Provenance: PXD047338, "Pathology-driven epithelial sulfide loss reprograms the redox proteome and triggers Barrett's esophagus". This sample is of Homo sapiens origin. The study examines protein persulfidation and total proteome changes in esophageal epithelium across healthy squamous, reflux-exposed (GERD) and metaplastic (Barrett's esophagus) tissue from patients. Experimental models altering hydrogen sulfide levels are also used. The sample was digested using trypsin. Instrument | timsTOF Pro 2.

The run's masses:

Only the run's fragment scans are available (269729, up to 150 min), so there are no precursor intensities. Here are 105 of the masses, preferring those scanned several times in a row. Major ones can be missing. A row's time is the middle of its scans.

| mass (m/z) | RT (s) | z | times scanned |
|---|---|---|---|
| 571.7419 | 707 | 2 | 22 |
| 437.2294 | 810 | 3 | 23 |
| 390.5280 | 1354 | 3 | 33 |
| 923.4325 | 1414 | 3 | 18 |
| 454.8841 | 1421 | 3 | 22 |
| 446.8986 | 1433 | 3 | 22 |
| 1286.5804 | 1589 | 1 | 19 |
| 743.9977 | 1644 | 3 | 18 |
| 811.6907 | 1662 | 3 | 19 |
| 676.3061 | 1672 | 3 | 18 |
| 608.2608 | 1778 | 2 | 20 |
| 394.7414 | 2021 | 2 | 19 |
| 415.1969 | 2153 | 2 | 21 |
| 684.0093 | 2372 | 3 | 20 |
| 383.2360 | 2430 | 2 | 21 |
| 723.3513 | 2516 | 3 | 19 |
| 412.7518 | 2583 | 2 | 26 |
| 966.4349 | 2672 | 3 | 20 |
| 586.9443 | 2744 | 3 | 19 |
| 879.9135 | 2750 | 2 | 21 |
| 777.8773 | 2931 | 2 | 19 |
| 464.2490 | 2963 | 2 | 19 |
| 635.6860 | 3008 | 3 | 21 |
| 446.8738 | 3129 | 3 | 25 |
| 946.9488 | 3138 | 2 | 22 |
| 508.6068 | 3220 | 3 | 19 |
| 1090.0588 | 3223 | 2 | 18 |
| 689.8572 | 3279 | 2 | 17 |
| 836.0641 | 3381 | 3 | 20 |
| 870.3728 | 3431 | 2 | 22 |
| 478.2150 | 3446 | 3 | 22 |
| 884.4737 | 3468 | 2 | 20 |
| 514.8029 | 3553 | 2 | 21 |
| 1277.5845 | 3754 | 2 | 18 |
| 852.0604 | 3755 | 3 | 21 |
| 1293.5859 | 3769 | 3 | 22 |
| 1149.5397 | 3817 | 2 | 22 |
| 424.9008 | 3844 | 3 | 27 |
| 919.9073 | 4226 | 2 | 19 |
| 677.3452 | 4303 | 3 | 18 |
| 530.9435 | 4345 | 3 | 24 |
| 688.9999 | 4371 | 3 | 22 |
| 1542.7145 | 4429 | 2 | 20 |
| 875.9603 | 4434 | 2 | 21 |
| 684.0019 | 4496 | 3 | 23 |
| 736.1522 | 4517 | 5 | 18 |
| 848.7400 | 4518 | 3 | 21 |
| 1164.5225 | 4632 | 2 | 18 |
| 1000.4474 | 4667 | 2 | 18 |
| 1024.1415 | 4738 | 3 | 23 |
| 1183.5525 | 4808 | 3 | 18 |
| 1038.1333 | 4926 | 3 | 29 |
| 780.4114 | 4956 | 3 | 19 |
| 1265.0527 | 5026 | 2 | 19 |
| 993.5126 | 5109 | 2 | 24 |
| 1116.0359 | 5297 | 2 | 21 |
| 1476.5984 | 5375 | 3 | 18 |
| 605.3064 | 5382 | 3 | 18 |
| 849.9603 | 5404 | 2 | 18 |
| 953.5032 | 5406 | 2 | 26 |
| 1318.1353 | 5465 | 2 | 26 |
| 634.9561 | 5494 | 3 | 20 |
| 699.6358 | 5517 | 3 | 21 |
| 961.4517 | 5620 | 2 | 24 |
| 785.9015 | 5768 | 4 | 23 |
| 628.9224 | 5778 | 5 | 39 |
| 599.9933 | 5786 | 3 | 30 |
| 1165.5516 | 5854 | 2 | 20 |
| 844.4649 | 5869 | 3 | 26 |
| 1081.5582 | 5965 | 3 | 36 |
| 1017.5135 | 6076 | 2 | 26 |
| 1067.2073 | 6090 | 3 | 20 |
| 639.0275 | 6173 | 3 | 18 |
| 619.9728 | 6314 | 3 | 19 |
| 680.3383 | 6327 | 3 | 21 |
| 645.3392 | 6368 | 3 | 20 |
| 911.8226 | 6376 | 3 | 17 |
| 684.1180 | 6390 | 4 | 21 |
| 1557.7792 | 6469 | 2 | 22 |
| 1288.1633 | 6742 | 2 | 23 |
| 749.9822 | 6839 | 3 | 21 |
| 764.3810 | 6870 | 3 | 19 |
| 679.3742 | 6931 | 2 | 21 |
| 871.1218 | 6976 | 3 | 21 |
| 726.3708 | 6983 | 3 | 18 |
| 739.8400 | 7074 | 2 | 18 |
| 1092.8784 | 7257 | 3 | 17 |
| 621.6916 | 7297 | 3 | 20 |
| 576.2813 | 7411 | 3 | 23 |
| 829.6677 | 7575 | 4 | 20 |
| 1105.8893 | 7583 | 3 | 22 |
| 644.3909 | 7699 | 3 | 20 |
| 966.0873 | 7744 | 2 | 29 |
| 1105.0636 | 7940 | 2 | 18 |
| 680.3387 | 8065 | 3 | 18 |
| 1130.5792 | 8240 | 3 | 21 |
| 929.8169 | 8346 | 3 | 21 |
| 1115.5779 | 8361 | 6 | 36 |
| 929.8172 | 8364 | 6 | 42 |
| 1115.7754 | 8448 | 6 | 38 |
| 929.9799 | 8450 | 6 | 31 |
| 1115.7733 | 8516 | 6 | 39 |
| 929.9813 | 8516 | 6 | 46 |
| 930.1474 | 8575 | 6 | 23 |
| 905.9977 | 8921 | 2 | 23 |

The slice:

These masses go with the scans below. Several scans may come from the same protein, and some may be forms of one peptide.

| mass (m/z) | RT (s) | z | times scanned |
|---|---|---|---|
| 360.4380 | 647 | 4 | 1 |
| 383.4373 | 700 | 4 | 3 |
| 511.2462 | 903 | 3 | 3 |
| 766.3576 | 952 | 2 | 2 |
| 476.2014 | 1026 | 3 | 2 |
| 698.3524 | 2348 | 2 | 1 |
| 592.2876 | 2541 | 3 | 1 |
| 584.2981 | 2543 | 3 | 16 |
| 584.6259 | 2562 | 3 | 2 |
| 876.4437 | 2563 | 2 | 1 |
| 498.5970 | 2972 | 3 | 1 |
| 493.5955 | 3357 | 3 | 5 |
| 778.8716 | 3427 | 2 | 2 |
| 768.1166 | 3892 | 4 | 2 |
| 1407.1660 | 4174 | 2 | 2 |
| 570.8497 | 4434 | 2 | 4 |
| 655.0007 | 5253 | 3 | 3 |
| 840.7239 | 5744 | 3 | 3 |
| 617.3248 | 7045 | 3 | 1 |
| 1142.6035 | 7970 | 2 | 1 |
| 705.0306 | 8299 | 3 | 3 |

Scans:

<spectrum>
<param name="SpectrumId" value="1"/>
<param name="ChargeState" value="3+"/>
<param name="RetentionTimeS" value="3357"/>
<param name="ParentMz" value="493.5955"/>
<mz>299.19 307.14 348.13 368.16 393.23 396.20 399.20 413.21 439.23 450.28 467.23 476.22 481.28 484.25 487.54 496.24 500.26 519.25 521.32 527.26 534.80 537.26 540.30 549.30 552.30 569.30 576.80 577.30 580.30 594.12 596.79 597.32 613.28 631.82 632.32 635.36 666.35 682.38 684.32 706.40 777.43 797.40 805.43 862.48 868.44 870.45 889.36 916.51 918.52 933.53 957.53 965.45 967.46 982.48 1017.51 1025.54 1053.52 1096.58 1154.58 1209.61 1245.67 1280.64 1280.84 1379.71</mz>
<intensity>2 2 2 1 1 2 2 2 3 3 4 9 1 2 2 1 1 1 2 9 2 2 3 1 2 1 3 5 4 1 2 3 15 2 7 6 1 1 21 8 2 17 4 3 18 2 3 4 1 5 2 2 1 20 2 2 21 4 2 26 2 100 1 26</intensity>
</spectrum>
Ranking:
1. VVAGVANALAHR(+0.98)YH (confidence 0.85)
2. other (confidence 0.15)
Peaks accounted for:
307.14,y4++
393.23,int. ALAH
476.22,y3
527.26,y9++
576.80,y10++
596.79,y11-NH3++
613.28,y4
632.32,y12-NH3++
682.38,b8
684.32,y5
797.40,y6
868.44,y7
965.45,y8-NH3
982.48,y8
1053.52,y9
1209.61,y11
1280.64,y12
1379.71,y13

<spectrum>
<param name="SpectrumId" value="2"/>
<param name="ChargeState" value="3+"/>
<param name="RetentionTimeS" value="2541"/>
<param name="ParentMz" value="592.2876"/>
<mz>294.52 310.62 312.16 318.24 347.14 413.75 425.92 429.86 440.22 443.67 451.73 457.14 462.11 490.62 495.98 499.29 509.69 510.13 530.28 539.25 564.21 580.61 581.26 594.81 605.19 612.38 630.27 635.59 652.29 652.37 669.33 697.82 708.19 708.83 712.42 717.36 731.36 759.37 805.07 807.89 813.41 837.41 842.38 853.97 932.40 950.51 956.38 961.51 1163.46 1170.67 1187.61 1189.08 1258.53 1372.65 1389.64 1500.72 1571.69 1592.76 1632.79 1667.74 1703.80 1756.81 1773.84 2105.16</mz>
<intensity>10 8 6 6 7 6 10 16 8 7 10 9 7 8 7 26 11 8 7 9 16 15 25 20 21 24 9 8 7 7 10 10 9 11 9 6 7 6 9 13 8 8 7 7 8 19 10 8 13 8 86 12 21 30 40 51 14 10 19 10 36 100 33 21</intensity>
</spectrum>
Ranking:
1. AADKLIQNLDANHDGR with an aluminium ion in place of three protons (+23.958 Da); the site is not settled (confidence 0.40)
2. other (confidence 0.60)
Peaks accounted for:
347.14,y6++
499.29,b5
509.69,y9-NH3++
612.38,b6
630.27,y11-NH3++
759.37,y13++
807.89,y14-H2O++
1163.46,y10
1258.53,y11-H2O
1389.64,y12
1500.72,y13-NH3
1632.79,y14
1703.80,y15

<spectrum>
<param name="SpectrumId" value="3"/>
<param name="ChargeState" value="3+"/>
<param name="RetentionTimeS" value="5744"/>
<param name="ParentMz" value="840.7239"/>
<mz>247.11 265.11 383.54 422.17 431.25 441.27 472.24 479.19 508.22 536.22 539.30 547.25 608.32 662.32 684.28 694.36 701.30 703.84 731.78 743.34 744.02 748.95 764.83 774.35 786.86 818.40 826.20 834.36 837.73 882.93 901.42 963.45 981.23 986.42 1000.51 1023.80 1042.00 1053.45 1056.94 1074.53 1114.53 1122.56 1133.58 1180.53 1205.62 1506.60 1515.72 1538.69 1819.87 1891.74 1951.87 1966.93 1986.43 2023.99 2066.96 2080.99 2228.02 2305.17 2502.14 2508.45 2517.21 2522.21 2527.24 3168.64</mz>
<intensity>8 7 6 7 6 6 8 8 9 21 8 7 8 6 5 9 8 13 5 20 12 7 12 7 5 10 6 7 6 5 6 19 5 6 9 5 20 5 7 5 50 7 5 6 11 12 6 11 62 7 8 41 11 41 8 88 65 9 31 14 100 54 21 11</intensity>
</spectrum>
Ranking:
1. EYFGGFGEVESIELPM(+15.99)DNKTNK (confidence 0.90)
Peaks accounted for:
265.11,a2
422.17,b3-H2O
479.19,b4-H2O
536.22,b5-H2O
694.36,y12-H2O++
701.30,b6
901.42,y16-H2O++
963.45,y8
986.42,b9
1114.53,y20++
1819.87,y16
1966.93,y17
2023.99,y18
2080.99,y19
2228.02,y20

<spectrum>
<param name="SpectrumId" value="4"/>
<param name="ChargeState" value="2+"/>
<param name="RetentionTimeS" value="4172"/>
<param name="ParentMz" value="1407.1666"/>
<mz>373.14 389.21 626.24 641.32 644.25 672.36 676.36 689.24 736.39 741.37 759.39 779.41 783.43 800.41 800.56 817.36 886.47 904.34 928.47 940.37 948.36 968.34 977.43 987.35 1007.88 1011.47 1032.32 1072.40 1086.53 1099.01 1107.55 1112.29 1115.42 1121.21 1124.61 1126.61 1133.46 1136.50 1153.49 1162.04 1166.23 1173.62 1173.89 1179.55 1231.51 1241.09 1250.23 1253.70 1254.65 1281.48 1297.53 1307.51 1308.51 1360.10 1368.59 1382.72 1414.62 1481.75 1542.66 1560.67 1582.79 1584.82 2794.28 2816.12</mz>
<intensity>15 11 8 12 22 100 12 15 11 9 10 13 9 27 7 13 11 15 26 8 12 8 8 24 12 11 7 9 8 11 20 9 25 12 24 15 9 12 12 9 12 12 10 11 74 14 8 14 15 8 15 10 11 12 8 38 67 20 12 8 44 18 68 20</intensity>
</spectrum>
Ranking:
1. (+42.01)-SADGAEADGSTQVTVEEPVQQPSVVDR (confidence 0.90)
Peaks accounted for:
373.14,b4
389.21,y3
626.24,b7-H2O
644.25,b7
672.36,y6
741.37,y13++
800.41,y7
928.47,y8
1115.42,b12-NH3
1124.61,y10
1231.51,b13
1241.09,y24-NH3++
1382.72,y12
1414.62,b15-NH3
1481.75,y13
1542.66,b16-H2O
1560.67,b16
1582.79,y14

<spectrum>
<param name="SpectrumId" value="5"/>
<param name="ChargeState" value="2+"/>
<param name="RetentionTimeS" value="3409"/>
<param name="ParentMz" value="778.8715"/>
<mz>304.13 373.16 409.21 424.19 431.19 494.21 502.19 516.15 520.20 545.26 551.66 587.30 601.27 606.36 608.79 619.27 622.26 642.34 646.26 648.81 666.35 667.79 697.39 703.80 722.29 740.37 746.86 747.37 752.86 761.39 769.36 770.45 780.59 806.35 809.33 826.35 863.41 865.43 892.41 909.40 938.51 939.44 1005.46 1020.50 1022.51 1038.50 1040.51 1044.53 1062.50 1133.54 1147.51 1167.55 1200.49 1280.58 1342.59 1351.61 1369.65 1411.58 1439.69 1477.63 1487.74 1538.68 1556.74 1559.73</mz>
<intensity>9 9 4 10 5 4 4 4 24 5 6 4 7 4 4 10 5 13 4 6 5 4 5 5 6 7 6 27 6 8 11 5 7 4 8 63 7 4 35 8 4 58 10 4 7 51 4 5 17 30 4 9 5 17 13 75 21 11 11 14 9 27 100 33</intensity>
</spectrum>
Ranking:
1. YLM(+15.99)AGISDEDSLAR (confidence 0.90)
Peaks accounted for:
424.19,b3
746.86,precursor-CH4SO++
892.41,y8
1062.50,y10
1133.54,y11
1280.58,y12

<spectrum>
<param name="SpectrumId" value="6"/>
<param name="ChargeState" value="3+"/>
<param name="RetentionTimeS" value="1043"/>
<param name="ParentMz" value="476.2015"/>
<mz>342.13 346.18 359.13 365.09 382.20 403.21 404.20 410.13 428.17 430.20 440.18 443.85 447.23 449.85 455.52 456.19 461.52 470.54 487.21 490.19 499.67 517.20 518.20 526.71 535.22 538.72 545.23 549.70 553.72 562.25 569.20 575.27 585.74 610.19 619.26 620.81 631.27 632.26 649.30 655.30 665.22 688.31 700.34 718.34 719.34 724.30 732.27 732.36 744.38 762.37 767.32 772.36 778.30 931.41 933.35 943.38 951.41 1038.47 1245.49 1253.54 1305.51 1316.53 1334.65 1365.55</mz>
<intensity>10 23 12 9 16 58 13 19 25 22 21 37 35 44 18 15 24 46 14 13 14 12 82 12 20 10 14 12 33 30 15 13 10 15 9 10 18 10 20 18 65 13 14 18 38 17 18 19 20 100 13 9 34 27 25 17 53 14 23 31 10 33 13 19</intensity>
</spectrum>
Ranking:
1. ELNHM(+15.99)LSDTGNR plus an aluminium ion in place of three protons (+23.958 Da), site not determined (confidence 0.90)
Peaks accounted for:
346.18,y3
430.20,y4-NH3
447.23,y4
490.19,a4
518.20,b4
545.23,y5-NH3
562.25,y5
631.27,y6-H2O
632.26,y6-NH3
649.30,y6
665.22,b5
744.38,y7-H2O
762.37,y7
778.30,b6

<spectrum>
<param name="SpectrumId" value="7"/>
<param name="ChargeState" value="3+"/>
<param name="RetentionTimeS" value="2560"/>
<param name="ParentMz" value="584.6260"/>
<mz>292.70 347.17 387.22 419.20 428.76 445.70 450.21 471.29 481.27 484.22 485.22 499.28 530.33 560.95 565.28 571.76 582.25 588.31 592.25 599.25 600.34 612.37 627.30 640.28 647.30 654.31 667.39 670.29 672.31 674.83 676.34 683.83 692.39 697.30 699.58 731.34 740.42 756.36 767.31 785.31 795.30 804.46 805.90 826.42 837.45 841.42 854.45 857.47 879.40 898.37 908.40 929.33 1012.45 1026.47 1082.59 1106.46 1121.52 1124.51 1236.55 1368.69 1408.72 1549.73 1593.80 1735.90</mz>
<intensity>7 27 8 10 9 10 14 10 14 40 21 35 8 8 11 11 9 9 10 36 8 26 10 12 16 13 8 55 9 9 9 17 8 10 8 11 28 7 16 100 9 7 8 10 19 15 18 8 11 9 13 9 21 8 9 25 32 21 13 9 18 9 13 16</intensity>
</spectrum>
Ranking:
1. AADKLIQNLDAN(+0.98)HDGR (confidence 0.99)
Peaks accounted for:
347.17,y3
471.29,a5
481.27,b5-H2O
484.22,y4
499.28,b5
599.25,y5
612.37,b6
627.30,y11++
670.29,y6
674.83,y12-H2O++
683.83,y12++
740.42,b7
767.31,y7-H2O
785.31,y7
837.45,b8-NH3
1012.45,y9
1082.59,b10
1236.55,y11-NH3

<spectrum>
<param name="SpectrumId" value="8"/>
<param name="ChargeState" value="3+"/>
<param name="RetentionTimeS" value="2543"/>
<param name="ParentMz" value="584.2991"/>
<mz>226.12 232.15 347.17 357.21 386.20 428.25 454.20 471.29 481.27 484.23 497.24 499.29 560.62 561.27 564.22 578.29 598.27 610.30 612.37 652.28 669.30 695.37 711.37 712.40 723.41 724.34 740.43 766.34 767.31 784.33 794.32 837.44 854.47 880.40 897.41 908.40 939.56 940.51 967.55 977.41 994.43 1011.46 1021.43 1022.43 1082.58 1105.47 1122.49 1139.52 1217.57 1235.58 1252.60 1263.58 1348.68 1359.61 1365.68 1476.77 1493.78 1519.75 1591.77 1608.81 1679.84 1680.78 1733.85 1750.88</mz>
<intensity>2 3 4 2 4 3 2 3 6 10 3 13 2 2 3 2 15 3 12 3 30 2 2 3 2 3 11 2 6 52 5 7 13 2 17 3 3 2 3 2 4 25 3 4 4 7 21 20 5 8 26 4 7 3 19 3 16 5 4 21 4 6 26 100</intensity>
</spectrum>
Compared with scan 7, the neutral mass is about 0.98 Da lighter. The peaks in common include scan 7's b5, b6, b7, b10, y3 and y4. Shifted by that mass: scan 7's y5 to 598.27, y6 to 669.30, y7 to 784.33, y9 to 1011.46.
Ranking:
1. AADKLIQNLDANHDGR (confidence 0.99)
Peaks accounted for:
347.17,y3
357.21,int. DKL
386.20,b4
428.25,int. ADKL
481.27,b5-H2O
484.23,y4
499.29,b5
560.62,y15+++
578.29,precursor-H2O+++
598.27,y5
612.37,b6
652.28,y6-NH3
669.30,y6
740.43,b7
767.31,y7-NH3
784.33,y7
837.44,b8-NH3
854.47,b8
880.40,y8-NH3
897.41,y8
939.56,a9
967.55,b9
994.43,y9-NH3
1011.46,y9
1082.58,b10
1122.49,y10-NH3
1139.52,y10
1235.58,y11-NH3
1252.60,y11
1365.68,y12
1493.78,y13
1519.75,b14
1591.77,y14-NH3
1608.81,y14
1679.84,y15
1750.88,precursor

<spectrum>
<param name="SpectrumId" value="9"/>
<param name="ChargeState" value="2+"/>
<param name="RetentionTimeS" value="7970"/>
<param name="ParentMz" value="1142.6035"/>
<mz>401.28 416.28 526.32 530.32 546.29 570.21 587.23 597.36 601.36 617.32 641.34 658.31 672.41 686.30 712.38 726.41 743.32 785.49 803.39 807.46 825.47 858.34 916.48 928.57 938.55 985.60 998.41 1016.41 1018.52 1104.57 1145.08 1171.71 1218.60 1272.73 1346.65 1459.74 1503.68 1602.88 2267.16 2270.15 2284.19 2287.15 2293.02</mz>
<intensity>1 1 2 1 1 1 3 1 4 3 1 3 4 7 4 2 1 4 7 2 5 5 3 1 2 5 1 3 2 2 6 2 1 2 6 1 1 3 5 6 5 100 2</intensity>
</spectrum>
Ranking:
1. AVEILADIIQNSTLGEAEIER (confidence 0.99)
Peaks accounted for:
526.32,b5
546.29,y4
597.36,b6
617.32,y5
712.38,b7
803.39,y7
807.46,b8-H2O
825.47,b8
916.48,y8
938.55,b9
1218.60,y11
1346.65,y12
1459.74,y13
2284.19,precursor

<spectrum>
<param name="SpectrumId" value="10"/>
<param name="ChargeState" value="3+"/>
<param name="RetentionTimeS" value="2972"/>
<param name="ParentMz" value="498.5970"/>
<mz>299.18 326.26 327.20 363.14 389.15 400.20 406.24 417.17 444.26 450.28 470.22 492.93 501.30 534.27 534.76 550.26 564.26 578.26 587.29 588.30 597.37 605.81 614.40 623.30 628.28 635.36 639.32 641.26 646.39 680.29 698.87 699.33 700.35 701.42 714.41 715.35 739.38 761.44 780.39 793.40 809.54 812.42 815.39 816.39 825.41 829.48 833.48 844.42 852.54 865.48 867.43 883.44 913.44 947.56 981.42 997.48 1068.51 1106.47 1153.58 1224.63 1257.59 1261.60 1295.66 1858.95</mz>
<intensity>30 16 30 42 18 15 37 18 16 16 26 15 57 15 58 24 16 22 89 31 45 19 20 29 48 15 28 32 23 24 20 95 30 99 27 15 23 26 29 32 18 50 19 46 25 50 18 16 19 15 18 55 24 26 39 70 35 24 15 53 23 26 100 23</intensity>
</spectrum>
Ranking:
1. VVAGVANALAHRYH(+15.99) (confidence 0.25)
2. VVAGVANALAH(+15.99)RYH (confidence 0.15)
3. other (confidence 0.60)
Fragments explained for the first candidate:
327.20,b4
492.93,precursor-NH3+++
534.76,y9++
699.33,y5
812.42,y6
883.44,y7
997.48,y8
1224.63,y11
1295.66,y12

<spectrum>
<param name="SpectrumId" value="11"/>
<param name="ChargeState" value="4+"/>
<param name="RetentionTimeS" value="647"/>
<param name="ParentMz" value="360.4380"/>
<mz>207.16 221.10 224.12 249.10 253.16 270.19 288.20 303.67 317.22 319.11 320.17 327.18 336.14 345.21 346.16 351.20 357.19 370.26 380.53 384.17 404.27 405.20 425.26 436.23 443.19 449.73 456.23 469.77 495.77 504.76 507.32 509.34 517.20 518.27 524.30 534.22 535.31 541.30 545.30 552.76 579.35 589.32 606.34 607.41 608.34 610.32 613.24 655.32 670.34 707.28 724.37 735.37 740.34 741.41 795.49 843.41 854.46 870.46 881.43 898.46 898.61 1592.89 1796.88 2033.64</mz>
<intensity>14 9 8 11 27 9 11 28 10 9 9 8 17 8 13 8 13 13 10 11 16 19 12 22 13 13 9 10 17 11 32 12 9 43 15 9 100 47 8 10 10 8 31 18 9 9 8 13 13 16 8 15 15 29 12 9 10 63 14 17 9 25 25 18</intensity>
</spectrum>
Ranking:
1. LRQHAYEHSLGK (confidence 0.90)
Peaks accounted for:
224.12,y6+++
253.16,b2-NH3
270.19,b2
303.67,b5++
317.22,y3
370.26,a3
449.73,b7++
517.20,int. YEHS
518.27,b8++
535.31,b4
541.30,y5
552.76,b9-H2O++
589.32,b5-NH3
606.34,b5
670.34,y6
870.46,a7
881.43,b7-NH3
898.46,b7

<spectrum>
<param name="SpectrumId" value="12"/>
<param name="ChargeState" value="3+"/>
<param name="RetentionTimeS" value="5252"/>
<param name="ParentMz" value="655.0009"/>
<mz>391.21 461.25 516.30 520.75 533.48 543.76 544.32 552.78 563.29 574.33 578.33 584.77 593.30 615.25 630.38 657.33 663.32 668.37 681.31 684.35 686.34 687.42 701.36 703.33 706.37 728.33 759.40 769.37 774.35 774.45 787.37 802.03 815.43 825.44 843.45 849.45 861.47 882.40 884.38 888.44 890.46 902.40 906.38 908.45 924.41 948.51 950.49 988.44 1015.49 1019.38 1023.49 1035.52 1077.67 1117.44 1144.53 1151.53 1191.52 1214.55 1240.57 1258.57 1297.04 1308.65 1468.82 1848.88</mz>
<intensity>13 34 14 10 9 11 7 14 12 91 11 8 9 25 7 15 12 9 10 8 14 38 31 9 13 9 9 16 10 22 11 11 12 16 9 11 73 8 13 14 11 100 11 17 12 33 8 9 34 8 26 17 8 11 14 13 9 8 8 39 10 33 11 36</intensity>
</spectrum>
Ranking:
1. SSIHSFQDLSSSILAQSR (confidence 0.90)
Peaks accounted for:
461.25,y4
574.33,y5
687.42,y6
774.45,y7
787.37,b7
861.47,y8
884.38,b8-H2O
902.40,b8
948.51,y9
1015.49,b9
1258.57,b12-H2O

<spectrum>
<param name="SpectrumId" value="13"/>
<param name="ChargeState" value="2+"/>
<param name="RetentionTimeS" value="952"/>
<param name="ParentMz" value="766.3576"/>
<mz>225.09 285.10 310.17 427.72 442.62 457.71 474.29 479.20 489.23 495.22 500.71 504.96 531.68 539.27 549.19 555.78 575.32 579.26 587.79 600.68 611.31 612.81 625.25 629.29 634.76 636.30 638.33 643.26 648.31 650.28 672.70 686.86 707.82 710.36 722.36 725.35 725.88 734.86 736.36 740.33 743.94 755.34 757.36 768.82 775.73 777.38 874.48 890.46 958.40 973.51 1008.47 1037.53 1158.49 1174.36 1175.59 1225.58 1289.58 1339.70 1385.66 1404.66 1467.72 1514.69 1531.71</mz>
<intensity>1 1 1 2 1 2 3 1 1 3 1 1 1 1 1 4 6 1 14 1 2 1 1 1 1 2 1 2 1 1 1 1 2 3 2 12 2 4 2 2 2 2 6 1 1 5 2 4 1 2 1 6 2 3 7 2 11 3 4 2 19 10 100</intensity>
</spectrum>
Ranking:
1. ELN(+0.98)HM(+15.99)LSDTGNRK (confidence 0.99)
Peaks accounted for:
474.29,y4
479.20,b8++
495.22,b4
555.78,y10-CH4SO++
575.32,y5
579.26,y10-NH3++
587.79,y10++
636.30,y11-H2O++
755.34,b6
757.36,precursor-H2O++
777.38,y7
890.46,y8
973.51,y9-CH4SO
1037.53,y9
1289.58,y11
1385.66,y12-NH3
1531.71,precursor

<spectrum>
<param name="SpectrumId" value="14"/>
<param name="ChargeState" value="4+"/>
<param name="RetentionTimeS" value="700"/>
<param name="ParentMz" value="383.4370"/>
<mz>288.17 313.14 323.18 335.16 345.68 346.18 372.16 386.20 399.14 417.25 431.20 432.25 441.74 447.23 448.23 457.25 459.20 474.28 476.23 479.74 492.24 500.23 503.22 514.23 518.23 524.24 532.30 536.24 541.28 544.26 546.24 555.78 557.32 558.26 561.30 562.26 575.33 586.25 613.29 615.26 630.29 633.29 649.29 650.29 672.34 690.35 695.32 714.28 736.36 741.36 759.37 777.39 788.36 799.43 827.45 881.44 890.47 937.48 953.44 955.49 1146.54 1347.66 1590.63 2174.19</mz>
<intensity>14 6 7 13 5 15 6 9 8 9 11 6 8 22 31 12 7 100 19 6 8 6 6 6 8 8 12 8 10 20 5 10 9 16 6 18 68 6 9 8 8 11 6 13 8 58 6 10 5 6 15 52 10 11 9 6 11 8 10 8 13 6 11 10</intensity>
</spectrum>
Compared with scan 13, this peptide measures about 0.98 Da lighter. Recurring here: scan 13's y4, y5, y7 and y8.
Ranking:
1. ELNHM(+15.99)LSDTGNRK (confidence 0.99)
Peaks accounted for:
288.17,y5++
345.68,y6++
399.14,int. NHM(+15.99)
417.25,y3
457.25,y4-NH3
474.28,y4
476.23,b4-H2O
557.32,y5-H2O
575.33,y5
672.34,y6-H2O
690.35,y6
759.37,y7-H2O
777.39,y7
890.47,y8

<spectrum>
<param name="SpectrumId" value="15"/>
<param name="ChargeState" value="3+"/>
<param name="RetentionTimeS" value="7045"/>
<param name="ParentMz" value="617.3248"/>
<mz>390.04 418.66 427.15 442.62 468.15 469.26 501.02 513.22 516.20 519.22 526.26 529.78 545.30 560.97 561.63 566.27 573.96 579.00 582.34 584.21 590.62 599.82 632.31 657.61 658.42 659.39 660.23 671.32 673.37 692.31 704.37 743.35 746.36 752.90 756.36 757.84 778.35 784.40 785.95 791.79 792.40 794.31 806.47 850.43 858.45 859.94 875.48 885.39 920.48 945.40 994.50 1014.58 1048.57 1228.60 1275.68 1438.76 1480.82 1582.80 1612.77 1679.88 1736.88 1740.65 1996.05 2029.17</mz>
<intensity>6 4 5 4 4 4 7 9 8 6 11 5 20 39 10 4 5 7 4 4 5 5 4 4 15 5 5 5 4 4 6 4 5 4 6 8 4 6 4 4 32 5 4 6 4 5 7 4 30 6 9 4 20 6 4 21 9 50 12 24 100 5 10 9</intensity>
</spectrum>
Ranking:
1. LGPGSYNLKDFLEQLR (confidence 0.90)
Peaks accounted for:
519.22,int. PGSYN
545.30,y4
671.32,b7-H2O
784.40,b8-H2O
859.94,y15-H2O++
920.48,y7
1048.57,y8
1275.68,y10
1438.76,y11
1582.80,y13
1679.88,y14
1736.88,y15

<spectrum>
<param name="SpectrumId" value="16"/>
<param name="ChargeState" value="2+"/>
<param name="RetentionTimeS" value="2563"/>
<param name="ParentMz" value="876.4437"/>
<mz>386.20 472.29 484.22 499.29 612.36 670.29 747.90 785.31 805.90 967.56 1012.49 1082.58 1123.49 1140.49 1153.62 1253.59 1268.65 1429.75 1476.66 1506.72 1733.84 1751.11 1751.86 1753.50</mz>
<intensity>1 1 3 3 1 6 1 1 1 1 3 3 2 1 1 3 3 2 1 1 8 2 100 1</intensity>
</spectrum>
The same neutral mass as scan 7, in a different charge state and at about the same time. Recurring here: scan 7's b5, b6, b10, y4, y6 and y7.
Ranking:
1. AADKLIQNLDAN(+0.98)HDGR (confidence 0.90)
Peaks accounted for:
386.20,b4
484.22,y4
499.29,b5
612.36,b6
670.29,y6
785.31,y7
967.56,b9
1082.58,b10
1123.49,y10-NH3
1140.49,y10
1153.62,b11
1253.59,y11
1268.65,b12
1751.86,precursor

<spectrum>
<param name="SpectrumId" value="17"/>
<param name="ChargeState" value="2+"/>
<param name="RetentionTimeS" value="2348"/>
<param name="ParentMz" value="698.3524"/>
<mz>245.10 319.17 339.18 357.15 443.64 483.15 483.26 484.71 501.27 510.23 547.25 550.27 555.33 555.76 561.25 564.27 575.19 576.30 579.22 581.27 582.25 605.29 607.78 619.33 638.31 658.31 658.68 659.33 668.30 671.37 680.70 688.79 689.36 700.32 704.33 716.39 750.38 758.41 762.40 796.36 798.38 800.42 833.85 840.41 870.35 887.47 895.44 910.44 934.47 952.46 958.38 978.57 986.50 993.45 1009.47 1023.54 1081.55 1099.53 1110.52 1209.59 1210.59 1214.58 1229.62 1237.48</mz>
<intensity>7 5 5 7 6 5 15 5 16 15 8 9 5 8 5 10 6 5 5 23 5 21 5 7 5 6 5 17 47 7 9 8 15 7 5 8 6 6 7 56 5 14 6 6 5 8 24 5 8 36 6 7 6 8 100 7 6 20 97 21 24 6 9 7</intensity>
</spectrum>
Ranking:
1. SVVTGGVQSVM(+31.99)GSR (confidence 0.90)
Peaks accounted for:
319.17,y3
483.26,b6-H2O
501.27,b6
547.25,y11-NH3++
555.76,y11++
581.27,y5
605.29,y12++
668.30,y6
796.36,y7
895.44,y8
952.46,y9
1009.47,y10
1110.52,y11
1209.59,y12
1210.59,y12 M+1

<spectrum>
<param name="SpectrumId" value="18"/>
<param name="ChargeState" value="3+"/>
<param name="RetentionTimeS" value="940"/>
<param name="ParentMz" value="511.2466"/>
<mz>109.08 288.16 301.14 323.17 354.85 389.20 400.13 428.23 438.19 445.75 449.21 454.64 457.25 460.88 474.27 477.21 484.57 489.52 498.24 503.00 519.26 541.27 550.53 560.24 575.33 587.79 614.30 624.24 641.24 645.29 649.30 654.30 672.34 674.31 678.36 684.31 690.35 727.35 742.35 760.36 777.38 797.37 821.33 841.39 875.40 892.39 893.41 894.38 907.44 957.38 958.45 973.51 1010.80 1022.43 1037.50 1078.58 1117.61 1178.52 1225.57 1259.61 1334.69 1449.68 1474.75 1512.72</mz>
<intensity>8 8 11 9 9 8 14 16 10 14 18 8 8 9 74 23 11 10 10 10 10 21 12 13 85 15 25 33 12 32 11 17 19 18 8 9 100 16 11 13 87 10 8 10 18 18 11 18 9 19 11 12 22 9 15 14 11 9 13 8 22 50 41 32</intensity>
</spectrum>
Same neutral mass as scan 13, at another charge and at about the same time. Recurring here: that scan's y4, y5, y7 and y10++.
Ranking:
1. ELN(+0.98)HM(+15.99)LSDTGNRK (confidence 0.98)
Peaks accounted for:
288.16,y5++
389.20,y7++
400.13,int. N(+0.98)HM(+15.99)
445.75,y8++
457.25,y4-NH3
474.27,y4
477.21,b4-H2O
519.26,y9++
575.33,y5
587.79,y10++
624.24,b5-H2O
645.29,y11++
672.34,y6-H2O
684.31,b12-H2O++
690.35,y6
760.36,y7-NH3
777.38,y7
957.38,b8
1037.50,y9

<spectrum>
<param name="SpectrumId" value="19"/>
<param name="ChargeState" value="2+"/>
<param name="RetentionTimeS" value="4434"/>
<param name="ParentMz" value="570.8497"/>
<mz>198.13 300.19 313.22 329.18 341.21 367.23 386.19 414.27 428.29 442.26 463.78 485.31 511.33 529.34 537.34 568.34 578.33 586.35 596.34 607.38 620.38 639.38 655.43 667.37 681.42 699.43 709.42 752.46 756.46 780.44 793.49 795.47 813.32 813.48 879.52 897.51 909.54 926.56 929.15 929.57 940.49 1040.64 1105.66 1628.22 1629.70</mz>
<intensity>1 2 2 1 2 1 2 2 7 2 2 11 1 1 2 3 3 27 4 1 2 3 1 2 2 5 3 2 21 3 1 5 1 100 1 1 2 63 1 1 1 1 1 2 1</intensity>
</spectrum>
Ranking:
1. TLIGGITGPIAK (confidence 0.99)
Peaks accounted for:
313.22,y3-H2O
329.18,int. GGIT
341.21,y7-H2O++
367.23,b4-H2O
428.29,y4
442.26,b5
463.78,y10++
485.31,y5
511.33,y11-H2O++
537.34,b6-H2O
568.34,y6-H2O
586.35,y6
681.42,y7-H2O
699.43,y7
756.46,y8
795.47,y9-H2O
813.48,y9
909.54,y10-NH3
926.56,y10

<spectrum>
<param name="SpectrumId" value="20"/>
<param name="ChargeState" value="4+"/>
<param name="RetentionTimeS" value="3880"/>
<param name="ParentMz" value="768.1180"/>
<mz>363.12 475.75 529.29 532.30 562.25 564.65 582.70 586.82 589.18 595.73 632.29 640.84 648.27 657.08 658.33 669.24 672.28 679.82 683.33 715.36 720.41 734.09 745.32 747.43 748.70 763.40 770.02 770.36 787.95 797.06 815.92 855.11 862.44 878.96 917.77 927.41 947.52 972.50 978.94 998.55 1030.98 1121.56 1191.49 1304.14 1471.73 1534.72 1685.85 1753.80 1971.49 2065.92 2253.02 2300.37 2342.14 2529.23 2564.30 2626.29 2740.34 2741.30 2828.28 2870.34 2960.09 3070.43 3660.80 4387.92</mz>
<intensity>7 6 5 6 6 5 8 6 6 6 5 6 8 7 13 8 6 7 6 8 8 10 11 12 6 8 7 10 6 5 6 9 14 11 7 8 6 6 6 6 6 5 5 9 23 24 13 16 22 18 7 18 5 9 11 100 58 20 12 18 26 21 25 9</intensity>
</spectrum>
Ranking:
1. EAENPEGEEKEAATLEVERPLPM(+15.99)EVEK (confidence 0.60)
2. other (confidence 0.40)
Peaks accounted for:
648.27,b12-H2O++
878.96,y15++
1471.73,y12
1685.85,y14
2529.23,y22
2626.29,y23
2740.34,y24

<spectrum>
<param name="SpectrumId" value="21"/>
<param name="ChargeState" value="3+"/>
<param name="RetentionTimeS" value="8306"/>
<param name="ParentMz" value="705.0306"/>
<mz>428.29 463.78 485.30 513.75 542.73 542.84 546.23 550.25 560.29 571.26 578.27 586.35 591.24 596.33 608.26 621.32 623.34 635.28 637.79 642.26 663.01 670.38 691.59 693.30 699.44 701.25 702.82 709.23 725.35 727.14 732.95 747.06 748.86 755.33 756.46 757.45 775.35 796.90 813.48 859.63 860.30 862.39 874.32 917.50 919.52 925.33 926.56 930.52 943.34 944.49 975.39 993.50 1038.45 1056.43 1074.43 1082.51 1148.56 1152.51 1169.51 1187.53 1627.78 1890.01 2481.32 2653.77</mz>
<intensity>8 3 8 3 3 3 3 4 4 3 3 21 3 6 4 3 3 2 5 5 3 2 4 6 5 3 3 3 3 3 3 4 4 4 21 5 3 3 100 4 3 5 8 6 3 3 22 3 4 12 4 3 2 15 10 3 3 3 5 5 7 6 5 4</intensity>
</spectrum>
Against scan 19, this peptide measures about 972.39 Da heavier. Shared peaks include scan 19's y4, y5, y6, y7, y8, y9, y10 and y10++.
Ranking:
1. ISFDEYW(+31.99)TLIGGITGPIAK (confidence 0.85)
2. other (confidence 0.15)
Peaks accounted for:
428.29,y4
463.78,y10++
485.30,y5
586.35,y6
699.44,y7
755.33,b6
756.46,y8
813.48,y9
926.56,y10
1056.43,b8-H2O
1074.43,b8
1169.51,b9-H2O
1187.53,b9

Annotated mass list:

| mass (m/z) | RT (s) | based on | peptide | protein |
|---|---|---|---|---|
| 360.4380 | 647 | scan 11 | LRQHAYEHSLGK | PLIN3 |
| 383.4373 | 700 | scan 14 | ELNHM(+15.99)LSDTGNRK | S100A16 |
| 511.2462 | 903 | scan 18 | ELN(+0.98)HM(+15.99)LSDTGNRK | S100A16 |
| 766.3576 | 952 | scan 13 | ELN(+0.98)HM(+15.99)LSDTGNRK | S100A16 |
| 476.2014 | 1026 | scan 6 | ELNHM(+15.99)LSDTGNR plus an aluminium ion in place of three protons (+23.958 Da), site not determined | S100A16 |
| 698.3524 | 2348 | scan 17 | SVVTGGVQSVM(+31.99)GSR | PLIN3 |
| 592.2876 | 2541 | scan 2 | AADKLIQNLDANHDGR + an aluminium ion in place of three protons (+23.958 Da) (site open) (only a guess) | S100A16, if the peptide is right |
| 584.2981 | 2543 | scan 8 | AADKLIQNLDANHDGR | S100A16 |
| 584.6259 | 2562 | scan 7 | AADKLIQNLDAN(+0.98)HDGR | S100A16 |
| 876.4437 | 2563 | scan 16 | AADKLIQNLDAN(+0.98)HDGR | S100A16 |
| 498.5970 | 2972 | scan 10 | VVAGVANALAHRYH(+15.99) (only a guess) | HBB of Bos taurus (or a close relative), a contaminant, if the peptide is right |
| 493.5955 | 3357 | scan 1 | VVAGVANALAHR(+0.98)YH | HBB of Bos taurus (or a close relative), a contaminant |
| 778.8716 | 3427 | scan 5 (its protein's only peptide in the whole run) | YLM(+15.99)AGISDEDSLAR | PLCH2 (rests on one peptide) |
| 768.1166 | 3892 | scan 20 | EAENPEGEEKEAATLEVERPLPM(+15.99)EVEK (uncertain) | HDGF, if the peptide is right |
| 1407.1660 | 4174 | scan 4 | (+42.01)-SADGAEADGSTQVTVEEPVQQPSVVDR | PLIN3 |
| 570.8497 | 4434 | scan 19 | TLIGGITGPIAK | S100A16 |
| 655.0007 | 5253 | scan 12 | SSIHSFQDLSSSILAQSR | PLIN3 |
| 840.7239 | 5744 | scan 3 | EYFGGFGEVESIELPM(+15.99)DNKTNK | HNRNPD |
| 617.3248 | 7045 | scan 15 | LGPGSYNLKDFLEQLR | CIMAP2 |
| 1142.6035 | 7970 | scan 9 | AVEILADIIQNSTLGEAEIER | PMPCB |
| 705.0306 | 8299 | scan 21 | ISFDEYW(+31.99)TLIGGITGPIAK | S100A16 |

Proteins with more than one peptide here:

- Scans 4, 11, 12 and 17: 4 peptides of Perilipin-3 (PLIN3, O60664). These scans cover residues 2-28, 167-180, 246-257 and 374-391 of its 434 residues.
- Scans 6, 7, 8, 13, 14, 16, 18, 19 and 21: 5 peptides of Protein S100-A16 (S100A16, Q96FQ6). These scans cover residues 45-92 of its 103 residues. Scan 2 may belong here too.